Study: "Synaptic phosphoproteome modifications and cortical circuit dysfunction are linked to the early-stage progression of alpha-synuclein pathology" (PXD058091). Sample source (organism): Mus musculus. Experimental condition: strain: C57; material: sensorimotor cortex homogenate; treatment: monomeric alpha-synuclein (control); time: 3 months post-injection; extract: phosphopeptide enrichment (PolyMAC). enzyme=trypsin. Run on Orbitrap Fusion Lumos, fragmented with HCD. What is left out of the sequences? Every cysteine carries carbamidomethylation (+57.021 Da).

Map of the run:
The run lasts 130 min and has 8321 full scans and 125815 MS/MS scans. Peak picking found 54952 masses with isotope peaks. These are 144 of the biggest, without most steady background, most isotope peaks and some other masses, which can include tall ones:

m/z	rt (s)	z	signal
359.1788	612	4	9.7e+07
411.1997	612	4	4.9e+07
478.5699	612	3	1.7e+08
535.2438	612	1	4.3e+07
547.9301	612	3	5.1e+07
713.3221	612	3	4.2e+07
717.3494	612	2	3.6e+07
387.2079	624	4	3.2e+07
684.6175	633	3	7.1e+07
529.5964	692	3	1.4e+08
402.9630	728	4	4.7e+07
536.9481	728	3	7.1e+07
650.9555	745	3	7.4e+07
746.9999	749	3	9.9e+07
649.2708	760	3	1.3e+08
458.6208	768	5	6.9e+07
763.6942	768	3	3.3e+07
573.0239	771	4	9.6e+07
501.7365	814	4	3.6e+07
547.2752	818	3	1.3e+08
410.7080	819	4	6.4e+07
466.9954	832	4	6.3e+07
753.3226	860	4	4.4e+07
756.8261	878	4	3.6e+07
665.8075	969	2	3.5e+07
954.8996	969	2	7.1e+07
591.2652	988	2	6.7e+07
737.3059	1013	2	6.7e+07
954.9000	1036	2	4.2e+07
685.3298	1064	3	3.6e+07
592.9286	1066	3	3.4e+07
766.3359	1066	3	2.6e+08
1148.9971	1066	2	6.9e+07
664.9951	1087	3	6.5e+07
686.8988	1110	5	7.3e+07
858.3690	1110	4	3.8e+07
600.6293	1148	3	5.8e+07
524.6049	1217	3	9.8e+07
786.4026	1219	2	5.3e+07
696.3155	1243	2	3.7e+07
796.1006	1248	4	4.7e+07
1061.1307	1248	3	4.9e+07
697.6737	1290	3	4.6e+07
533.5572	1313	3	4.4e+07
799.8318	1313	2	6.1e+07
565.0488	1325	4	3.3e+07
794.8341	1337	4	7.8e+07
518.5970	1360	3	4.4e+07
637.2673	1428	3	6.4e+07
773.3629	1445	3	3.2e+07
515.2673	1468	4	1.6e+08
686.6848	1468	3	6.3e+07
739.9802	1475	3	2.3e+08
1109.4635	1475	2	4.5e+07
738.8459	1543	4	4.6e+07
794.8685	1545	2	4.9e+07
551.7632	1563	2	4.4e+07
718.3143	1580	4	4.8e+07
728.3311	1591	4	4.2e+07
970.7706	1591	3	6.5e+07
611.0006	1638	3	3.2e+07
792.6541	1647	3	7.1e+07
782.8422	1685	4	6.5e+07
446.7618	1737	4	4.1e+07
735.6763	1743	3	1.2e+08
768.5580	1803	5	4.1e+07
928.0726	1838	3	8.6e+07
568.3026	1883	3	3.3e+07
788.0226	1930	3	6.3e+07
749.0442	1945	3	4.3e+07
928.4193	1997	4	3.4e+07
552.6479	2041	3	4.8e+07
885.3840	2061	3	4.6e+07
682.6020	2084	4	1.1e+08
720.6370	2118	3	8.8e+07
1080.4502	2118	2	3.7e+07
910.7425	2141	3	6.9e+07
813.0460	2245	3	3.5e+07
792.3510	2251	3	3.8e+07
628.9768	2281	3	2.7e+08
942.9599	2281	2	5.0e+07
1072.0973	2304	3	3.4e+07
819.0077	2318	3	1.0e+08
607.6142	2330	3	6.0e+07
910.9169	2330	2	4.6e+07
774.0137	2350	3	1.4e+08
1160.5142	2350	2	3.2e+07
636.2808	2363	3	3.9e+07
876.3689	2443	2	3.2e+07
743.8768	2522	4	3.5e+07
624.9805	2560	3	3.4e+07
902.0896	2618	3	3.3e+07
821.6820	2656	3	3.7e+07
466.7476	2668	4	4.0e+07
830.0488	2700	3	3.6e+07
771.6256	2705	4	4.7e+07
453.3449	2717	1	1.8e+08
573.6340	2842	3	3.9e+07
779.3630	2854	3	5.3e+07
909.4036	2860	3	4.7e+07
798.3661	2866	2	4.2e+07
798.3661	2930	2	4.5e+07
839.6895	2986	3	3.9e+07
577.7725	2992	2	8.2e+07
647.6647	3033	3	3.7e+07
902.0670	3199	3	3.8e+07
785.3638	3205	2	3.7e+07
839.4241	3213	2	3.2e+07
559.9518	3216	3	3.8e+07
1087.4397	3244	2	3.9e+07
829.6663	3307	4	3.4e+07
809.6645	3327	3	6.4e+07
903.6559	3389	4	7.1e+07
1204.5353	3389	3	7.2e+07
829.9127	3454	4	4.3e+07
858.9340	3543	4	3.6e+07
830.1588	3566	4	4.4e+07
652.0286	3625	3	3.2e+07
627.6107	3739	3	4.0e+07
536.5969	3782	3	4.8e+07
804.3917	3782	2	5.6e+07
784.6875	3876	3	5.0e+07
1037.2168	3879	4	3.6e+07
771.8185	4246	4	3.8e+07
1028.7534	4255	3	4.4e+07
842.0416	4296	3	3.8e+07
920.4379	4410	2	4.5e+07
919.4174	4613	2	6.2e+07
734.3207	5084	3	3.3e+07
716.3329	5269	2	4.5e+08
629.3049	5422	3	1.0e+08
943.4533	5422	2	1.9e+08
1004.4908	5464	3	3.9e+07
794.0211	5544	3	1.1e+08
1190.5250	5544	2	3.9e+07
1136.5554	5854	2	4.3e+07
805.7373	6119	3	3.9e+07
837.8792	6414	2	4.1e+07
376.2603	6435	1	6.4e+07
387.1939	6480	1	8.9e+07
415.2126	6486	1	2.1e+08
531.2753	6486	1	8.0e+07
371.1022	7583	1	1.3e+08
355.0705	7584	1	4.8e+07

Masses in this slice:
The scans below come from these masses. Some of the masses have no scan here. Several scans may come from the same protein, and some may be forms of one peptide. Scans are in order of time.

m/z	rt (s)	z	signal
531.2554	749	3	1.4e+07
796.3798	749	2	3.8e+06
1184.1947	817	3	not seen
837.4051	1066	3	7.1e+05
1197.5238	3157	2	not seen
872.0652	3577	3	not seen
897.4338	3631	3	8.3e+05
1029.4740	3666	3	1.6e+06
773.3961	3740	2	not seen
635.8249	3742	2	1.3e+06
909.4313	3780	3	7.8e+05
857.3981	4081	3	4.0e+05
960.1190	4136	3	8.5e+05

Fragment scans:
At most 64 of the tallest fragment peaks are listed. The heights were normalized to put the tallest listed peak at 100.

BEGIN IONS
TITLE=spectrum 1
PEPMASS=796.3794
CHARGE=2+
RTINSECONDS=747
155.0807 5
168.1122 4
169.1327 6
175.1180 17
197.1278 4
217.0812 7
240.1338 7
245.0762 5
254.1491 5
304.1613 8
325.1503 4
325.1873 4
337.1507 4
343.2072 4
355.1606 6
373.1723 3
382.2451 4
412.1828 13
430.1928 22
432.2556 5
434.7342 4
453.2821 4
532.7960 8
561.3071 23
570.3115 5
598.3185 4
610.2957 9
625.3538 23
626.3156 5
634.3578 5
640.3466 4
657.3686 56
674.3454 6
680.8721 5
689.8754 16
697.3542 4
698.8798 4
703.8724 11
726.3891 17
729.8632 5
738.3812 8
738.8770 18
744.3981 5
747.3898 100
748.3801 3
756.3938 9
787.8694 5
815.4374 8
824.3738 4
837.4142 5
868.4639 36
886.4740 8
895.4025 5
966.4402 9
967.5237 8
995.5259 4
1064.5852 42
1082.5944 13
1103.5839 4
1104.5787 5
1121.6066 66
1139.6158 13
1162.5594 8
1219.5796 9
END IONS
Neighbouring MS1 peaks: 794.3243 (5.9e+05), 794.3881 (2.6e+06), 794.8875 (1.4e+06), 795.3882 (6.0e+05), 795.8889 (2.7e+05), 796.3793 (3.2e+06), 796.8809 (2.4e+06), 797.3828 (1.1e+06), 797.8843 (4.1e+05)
Marked peaks:
155.08  internal-GP
169.13  internal-PV-CO
175.12  y_1
197.13  internal-PV
217.08  a_2
245.08  b_2
254.15  internal-GPV
304.16  y_2
325.19  internal-GPVA
355.16  b_3-H2O
373.17  b_3
382.25  internal-KGPV
412.18  b_4-H2O
430.19  b_4
432.26  y_3
434.73  y_8-H3PO4 2+
532.80  y_10-H3PO4 2+
561.31  y_11-H3PO4 2+
598.32  a_6
610.30  y_11 2+
625.35  y_12-H3PO4 2+
626.32  b_6
640.35  y_5-NH3
657.37  y_5
674.35  y_12 2+
689.88  y_13-H3PO4 2+
697.35  b_7
726.39  y_6-H3PO4
729.86  y_13-H2O 2+
747.39  precursor-H3PO4 2+
787.87  precursor-NH3 2+
824.37  y_6
837.41  b_9-H3PO4
868.46  y_8-H3PO4
895.40  y_7
966.44  y_8
967.52  y_9-H3PO4
1064.59  y_10-H3PO4
1121.61  y_11-H3PO4
1162.56  y_10
1219.58  y_11
Best hit: DEKGPVAAS(+79.97)PQKER
Assignment confidence: very strong
Other candidates: none close

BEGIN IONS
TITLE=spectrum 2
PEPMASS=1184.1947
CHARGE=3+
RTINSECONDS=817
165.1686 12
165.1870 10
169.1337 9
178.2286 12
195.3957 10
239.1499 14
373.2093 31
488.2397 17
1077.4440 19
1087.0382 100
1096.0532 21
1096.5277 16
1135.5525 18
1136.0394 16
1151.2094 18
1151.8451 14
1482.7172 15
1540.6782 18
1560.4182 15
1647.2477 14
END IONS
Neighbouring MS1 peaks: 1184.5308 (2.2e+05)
Marked peaks:
373.21  y_3
488.24  y_4
1087.04  b_20-H2O 2+
1096.05  b_20 2+
Best hit: KPQKPVKEEQSGPVDEKGNDSDGEAES(+79.97)DDPEK with an M+2 precursor
Assignment confidence: very weak
Other candidates: KPQKPVKEEQS(+79.97)GPVDEKGNDSDGEAESDDPEK with an M+2 precursor [very weak]; KPQKPVKEEQSGPVDEKGNDS(+79.97)DGEAESDDPEK with an M+2 precursor [very weak]
Localization is not certain.

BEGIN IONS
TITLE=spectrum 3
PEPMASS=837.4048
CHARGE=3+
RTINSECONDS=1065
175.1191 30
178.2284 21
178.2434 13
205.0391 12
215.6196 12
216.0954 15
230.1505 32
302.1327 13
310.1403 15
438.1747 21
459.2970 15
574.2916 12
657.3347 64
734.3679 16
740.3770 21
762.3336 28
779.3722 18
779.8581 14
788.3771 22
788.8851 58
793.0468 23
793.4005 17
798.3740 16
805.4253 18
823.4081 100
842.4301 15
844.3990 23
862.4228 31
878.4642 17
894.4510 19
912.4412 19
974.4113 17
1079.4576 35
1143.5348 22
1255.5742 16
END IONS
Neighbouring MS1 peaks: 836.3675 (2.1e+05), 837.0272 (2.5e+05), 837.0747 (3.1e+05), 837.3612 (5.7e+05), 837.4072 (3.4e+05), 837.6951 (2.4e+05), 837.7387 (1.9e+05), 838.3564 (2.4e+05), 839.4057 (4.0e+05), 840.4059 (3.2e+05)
Marked peaks:
175.12  y_1
230.15  b_2
657.33  y_5
734.37  b_8
823.41  y_7-H3PO4
862.42  b_9
894.45  y_8-H3PO4
974.41  y_8-H2O
Best hit: KTGTSGTTQPETVTKAPS(+79.97)PEQQR with an M+1 precursor
Assignment confidence: moderate
Other candidates: none close

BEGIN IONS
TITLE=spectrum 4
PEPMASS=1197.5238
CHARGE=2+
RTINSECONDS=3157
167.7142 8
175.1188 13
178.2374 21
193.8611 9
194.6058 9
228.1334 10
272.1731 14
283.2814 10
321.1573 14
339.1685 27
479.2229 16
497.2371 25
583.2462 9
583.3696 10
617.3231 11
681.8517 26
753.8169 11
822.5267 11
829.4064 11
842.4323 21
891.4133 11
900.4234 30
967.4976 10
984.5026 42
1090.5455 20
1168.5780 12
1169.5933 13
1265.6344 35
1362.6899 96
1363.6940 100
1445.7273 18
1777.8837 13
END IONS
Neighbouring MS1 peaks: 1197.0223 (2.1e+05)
Marked peaks:
175.12  y_1
339.17  b_4-H3PO4
497.24  b_6-H3PO4
617.32  y_6
681.85  y_15 2+
891.41  y_19-NH3 2+
984.50  y_11
1168.58  y_13
1265.63  y_14
1362.69  y_15
1363.69  y_15 13C
1445.73  y_16-H3PO4
Best hit: AS(+79.97)PTGTPGTT(+79.97)PPPSPGGGVGGAAWR with an M+1 precursor
Assignment confidence: weak
Other candidates: ASPTGT(+79.97)PGTT(+79.97)PPPSPGGGVGGAAWR with an M+1 precursor [very weak]; ASPT(+79.97)GTPGTT(+79.97)PPPSPGGGVGGAAWR with an M+1 precursor [very weak]
Localization is not certain.

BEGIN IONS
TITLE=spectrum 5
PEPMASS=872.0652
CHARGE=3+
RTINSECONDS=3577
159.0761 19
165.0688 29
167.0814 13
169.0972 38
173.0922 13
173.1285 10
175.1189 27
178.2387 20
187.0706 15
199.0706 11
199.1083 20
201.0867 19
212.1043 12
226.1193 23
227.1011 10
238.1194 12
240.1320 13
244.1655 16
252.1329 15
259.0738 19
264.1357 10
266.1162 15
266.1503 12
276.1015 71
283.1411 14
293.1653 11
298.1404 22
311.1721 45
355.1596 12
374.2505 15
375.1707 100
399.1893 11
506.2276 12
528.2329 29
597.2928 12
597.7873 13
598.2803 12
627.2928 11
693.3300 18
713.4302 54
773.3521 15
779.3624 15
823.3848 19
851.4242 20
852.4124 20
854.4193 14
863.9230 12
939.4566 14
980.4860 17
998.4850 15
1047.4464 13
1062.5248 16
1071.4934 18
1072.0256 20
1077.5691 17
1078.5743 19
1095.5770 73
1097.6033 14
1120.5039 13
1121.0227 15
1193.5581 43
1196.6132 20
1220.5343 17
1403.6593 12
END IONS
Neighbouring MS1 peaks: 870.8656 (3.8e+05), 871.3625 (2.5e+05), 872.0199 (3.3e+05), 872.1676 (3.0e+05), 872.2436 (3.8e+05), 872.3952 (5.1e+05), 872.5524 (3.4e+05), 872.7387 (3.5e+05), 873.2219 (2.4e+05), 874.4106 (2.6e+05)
Marked peaks:
175.12  y_1
212.10  b_2-CH4SO
259.07  b_2-NH3
276.10  b_2
311.17  b_3-CH4SO
374.25  y_3
375.17  b_3
399.19  internal-PTAE
528.23  internal-PTAEE
713.43  y_6
773.35  b_7
1095.58  y_10-H3PO4
1120.50  y_20 2+
1193.56  y_10
1196.61  y_11-H3PO4
1220.53  b_22 2+
Best hit: M(+15.99)QVPTAEEMSSLTPESS(+79.97)PELAKR
Assignment confidence: moderate
Other candidates: M(+15.99)QVPTAEEMSSLTPES(+79.97)SPELAKR [very weak]
Localization is not certain.

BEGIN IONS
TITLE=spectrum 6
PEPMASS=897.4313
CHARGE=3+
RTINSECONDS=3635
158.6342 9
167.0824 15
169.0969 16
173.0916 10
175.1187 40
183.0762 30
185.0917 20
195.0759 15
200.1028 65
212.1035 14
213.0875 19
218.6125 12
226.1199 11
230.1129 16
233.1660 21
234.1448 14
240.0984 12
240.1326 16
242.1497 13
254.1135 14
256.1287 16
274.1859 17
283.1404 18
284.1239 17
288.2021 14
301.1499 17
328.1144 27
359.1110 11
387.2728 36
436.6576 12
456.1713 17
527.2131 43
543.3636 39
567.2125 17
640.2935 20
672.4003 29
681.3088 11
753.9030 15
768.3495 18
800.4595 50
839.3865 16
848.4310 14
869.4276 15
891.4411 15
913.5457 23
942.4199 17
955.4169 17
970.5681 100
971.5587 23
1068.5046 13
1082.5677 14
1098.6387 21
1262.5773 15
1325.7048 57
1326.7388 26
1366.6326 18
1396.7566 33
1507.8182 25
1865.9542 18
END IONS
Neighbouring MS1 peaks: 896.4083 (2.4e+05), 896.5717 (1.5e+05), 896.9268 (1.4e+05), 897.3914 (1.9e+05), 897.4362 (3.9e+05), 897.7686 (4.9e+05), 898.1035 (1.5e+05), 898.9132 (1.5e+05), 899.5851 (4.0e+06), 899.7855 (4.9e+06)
Marked peaks:
175.12  y_1
183.08  b_2-NH3
185.09  internal-PD-CO
200.10  b_2
212.10  internal-QT-H2O
213.09  internal-PD
226.12  internal-QP
230.11  internal-QT
242.15  internal-IQ
274.19  y_2
283.14  b_3-H2O
284.12  b_3-NH3
301.15  b_3
328.11  internal-PDD
387.27  y_3
456.17  internal-QPDD
527.21  internal-PDDQA
543.36  y_5
640.29  internal-PDDQAI
672.40  y_6
800.46  y_7
891.44  precursor-H2O 3+
913.55  y_8
955.42  b_9
970.57  y_9
1068.50  b_10
1082.57  y_21-H3PO4 2+
1098.64  y_10
1325.70  y_13-H3PO4
1396.76  y_14-H3PO4
Best hit: AQTQPDDQAIQAGS(+79.97)TQGLQEGVLVR
Assignment confidence: moderate
Other candidates: AQTQPDDQAIQAGST(+79.97)QGLQEGVLVR [very weak]
Localization is not certain.

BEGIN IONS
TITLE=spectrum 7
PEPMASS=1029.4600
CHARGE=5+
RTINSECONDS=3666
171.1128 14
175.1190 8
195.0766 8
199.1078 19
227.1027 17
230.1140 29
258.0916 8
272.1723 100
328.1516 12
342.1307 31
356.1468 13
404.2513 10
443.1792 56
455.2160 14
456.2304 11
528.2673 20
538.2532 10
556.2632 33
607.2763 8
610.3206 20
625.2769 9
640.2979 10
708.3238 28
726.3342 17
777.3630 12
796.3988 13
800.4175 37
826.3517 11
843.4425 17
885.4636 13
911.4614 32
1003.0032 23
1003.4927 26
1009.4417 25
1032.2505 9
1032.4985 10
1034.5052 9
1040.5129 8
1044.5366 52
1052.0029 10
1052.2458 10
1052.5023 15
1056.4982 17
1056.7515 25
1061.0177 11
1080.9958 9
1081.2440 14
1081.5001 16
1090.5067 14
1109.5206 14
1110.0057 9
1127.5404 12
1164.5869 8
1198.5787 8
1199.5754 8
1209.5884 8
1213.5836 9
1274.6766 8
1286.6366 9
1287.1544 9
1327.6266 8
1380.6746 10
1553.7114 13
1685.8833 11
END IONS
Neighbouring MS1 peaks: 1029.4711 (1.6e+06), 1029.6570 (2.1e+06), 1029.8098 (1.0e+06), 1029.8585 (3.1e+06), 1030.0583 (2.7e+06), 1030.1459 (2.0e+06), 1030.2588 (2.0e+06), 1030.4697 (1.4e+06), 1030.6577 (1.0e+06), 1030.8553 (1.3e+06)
Marked peaks: -
Best hit: no peptide assigned

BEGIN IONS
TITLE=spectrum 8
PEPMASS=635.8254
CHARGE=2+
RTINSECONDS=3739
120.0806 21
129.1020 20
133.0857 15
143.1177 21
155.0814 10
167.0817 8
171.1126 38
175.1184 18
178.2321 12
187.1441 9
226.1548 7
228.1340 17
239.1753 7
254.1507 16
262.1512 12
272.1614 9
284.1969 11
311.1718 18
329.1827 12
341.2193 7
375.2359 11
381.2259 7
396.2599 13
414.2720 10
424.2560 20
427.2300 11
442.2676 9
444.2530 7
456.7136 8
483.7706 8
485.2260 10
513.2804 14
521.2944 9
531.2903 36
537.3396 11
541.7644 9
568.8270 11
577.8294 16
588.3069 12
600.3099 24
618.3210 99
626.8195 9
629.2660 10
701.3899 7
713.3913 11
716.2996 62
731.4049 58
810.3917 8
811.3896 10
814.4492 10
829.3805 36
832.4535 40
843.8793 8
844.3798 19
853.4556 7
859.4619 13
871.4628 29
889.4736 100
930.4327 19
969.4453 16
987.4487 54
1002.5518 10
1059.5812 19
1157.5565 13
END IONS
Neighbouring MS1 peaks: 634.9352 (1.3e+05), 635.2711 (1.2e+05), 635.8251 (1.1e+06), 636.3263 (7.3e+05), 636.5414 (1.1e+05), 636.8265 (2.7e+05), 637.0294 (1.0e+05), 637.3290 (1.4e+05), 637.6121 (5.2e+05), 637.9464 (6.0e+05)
Marked peaks:
143.12  a_2
171.11  b_2
175.12  y_1
228.13  internal-GLG
254.15  internal-LGT-H2O
262.15  y_2
272.16  internal-LGT
284.20  b_3
329.18  internal-GLGT
341.22  b_4
375.24  y_3
414.27  a_5
424.26  b_5-H2O
442.27  b_5
444.25  y_4-H3PO4
456.71  y_8-H2O 2+
485.23  y_9-H2O 2+
531.29  y_5-H3PO4
537.34  b_6-H2O
541.76  y_10-H2O 2+
618.32  y_6-H3PO4
626.82  precursor-H2O 2+
629.27  y_5
716.30  y_6
731.40  y_7-H3PO4
829.38  y_7
832.45  y_8-H3PO4
889.47  y_9-H3PO4
930.43  y_8
969.45  y_9-H2O
987.45  y_9
1002.55  y_10-H3PO4
1059.58  y_11-H3PO4
1157.56  y_11
Best hit: LGLGTLSSS(+79.97)LSR
Assignment confidence: strong
Other candidates: LGLGTLSS(+79.97)SLSR [very weak]
Localization is not certain.

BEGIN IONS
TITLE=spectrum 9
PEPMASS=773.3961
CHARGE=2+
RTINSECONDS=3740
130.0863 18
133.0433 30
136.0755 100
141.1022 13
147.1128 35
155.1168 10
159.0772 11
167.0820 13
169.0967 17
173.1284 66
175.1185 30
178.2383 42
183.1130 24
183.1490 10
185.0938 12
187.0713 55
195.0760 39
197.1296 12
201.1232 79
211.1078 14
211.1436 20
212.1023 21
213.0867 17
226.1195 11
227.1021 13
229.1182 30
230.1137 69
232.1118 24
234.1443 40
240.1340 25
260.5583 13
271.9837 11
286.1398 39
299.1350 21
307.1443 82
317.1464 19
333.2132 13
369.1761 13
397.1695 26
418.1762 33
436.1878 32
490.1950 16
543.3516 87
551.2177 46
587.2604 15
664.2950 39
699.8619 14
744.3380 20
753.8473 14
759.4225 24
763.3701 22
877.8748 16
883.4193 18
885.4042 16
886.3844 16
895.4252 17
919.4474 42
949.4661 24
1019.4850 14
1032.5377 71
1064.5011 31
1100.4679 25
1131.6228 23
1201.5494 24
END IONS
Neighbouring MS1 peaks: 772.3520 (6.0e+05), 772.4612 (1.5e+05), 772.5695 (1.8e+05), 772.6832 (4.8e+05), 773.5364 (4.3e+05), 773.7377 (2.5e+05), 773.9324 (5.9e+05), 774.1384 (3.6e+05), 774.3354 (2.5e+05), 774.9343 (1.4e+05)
Marked peaks:
130.09  y_1-NH3
133.04  C(cam) immonium
147.11  y_1
201.12  a_2
211.11  b_2-H2O
229.12  b_2
234.14  y_2
286.14  b_3
333.21  y_3
397.17  b_4-H2O
490.20  internal-LCTD
543.35  y_5
699.86  y_13-H2O 2+
759.42  y_7
919.45  y_8
1032.54  y_9
Best hit: EVGEVLCTDPLVSK
Assignment confidence: very strong
Other candidates: none close

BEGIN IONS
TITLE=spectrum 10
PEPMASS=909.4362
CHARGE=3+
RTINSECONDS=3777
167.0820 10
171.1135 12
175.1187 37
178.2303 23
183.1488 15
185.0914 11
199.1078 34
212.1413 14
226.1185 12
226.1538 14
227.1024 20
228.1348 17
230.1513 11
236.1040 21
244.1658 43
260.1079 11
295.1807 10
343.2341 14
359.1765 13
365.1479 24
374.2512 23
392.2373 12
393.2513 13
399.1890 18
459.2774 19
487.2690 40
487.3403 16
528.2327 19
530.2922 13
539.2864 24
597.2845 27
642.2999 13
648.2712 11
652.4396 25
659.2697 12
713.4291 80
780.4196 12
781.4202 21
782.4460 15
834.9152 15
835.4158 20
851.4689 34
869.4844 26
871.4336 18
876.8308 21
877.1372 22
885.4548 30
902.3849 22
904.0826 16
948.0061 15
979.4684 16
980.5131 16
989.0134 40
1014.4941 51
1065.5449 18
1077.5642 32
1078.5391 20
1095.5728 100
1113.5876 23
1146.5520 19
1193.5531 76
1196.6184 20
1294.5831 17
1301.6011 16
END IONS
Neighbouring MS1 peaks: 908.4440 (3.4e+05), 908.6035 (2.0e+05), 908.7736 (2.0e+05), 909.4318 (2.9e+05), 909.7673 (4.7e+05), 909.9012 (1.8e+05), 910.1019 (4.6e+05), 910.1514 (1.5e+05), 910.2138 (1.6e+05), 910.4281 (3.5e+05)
Marked peaks:
175.12  y_1
359.18  internal-MQV
374.25  y_3
399.19  internal-PTAE
459.28  a_4
487.27  b_4
487.34  y_4
528.23  internal-PTAEE
597.28  y_10 2+
659.27  internal-PTAEEM
713.43  y_6
782.45  y_7-H3PO4
869.48  y_8-H3PO4
885.45  b_8
1014.49  b_9
1095.57  y_10-H3PO4
1193.55  y_10
1196.62  y_11-H3PO4
1301.60  b_12-H2O
Best hit: KMQVPTAEEMSSLTPESS(+79.97)PELAKR
Assignment confidence: strong
Other candidates: none close

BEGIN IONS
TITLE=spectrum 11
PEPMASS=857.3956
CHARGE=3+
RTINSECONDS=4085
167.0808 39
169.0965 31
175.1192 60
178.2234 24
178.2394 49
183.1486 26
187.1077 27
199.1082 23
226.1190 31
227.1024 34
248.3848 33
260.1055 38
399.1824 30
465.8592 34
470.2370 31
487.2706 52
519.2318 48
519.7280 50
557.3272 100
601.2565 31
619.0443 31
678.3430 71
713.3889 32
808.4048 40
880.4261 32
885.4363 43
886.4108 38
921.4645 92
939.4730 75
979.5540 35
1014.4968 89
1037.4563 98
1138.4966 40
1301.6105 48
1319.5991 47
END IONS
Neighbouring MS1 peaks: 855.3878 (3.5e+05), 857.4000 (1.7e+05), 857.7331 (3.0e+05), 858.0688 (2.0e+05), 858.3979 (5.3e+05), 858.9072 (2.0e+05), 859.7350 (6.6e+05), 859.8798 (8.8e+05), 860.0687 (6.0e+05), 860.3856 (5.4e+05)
Compared with scan 10, this peptide measures about 156.12 Da lighter. The peaks in common include scan 10's b_4, b_8 and b_9. Shifted by that mass, divided by the ion's charge: scan 10's y_10 2+ to 519.23 (y_9 2+ here).
Marked peaks:
199.11  internal-PT
227.10  internal-PE
260.11  internal-MQ
470.24  b_4-NH3
487.27  b_4
519.23  y_9 2+
557.33  y_5
713.39  y_7-H3PO4
880.43  b_16 2+
885.44  b_8
939.47  y_9-H3PO4
1014.50  b_9
1037.46  y_9
1138.50  y_10
1301.61  b_12-H2O
1319.60  b_12
Best hit: KMQVPTAEEMSSLTPESS(+79.97)PELAK
Assignment confidence: moderate
Other candidates: KMQVPTAEEMSSLTPES(+79.97)SPELAK [very weak]
Localization is not certain.

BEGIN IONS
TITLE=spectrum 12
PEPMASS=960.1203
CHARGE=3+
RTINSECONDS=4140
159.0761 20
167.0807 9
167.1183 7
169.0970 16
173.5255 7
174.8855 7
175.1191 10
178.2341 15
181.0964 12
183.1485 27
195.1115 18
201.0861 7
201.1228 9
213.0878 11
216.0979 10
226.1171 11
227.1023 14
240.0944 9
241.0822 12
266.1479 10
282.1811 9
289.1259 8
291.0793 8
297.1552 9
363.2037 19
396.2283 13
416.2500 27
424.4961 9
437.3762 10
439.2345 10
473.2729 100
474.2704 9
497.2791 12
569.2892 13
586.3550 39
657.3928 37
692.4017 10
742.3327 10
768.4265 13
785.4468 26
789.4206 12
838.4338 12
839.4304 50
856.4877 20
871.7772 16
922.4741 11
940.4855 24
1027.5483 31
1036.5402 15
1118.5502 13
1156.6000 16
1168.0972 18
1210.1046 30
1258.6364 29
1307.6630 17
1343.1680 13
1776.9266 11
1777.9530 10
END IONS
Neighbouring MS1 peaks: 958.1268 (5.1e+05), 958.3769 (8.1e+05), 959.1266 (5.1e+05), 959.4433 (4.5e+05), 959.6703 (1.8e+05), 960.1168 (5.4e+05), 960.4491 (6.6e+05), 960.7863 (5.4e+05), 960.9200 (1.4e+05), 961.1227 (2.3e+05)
Marked peaks:
159.08  b_2
201.12  y_2-NH3
282.18  internal-PLA
416.25  y_4
473.27  y_5
569.29  b_6
586.36  y_6
657.39  y_7
768.43  y_8-NH3
785.45  y_8
856.49  y_9
1027.55  y_11
1156.60  y_12
Best hit: SAEPLANT(+79.97)VLASETEEEGNAQALGPTAK
Assignment confidence: weak
Other candidates: SAEPLANTVLAS(+79.97)ETEEEGNAQALGPTAK [very weak]; SAEPLANTVLASET(+79.97)EEEGNAQALGPTAK [very weak]
Localization is not certain.

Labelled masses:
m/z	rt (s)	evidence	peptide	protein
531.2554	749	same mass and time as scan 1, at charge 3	DEKGPVAAS(+79.97)PQKER	Akap5
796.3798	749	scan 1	DEKGPVAAS(+79.97)PQKER	Akap5
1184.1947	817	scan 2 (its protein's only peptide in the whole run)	KPQKPVKEEQSGPVDEKGNDSDGEAES(+79.97)DDPEK with an M+2 precursor (only a guess)	Vps4b, if the peptide is right (rests on one peptide)
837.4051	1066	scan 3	KTGTSGTTQPETVTKAPS(+79.97)PEQQR with an M+1 precursor (uncertain)	Apc2, if the peptide is right
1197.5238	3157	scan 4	AS(+79.97)PTGTPGTT(+79.97)PPPSPGGGVGGAAWR with an M+1 precursor (site uncertain)	Brsk1
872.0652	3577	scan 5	M(+15.99)QVPTAEEMSSLTPESS(+79.97)PELAKR (site uncertain)	Brsk1
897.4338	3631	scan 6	AQTQPDDQAIQAGS(+79.97)TQGLQEGVLVR (site uncertain)	Akap5
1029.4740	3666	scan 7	unknown	-
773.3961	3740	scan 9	EVGEVLCTDPLVSK	Aldh5a1
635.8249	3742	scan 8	LGLGTLSSS(+79.97)LSR (site uncertain)	Sbf1
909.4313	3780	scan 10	KMQVPTAEEMSSLTPESS(+79.97)PELAKR	Brsk1
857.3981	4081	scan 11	KMQVPTAEEMSSLTPESS(+79.97)PELAK (site uncertain)	Brsk1
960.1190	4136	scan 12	SAEPLANT(+79.97)VLASETEEEGNAQALGPTAK (site uncertain)	Tcof1

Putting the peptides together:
- Scans 1 and 6: 2 peptides of A-kinase anchor protein 5 (Akap5, D3YVF0). These scans cover residues 14-27 and 158-182 of its 745 residues.
- Scans 4, 5, 10 and 11: 4 peptides of Serine/threonine-protein kinase BRSK1 (Brsk1, Q5RJI5). These scans cover residues 526-550 and 570-593 of its 778 residues.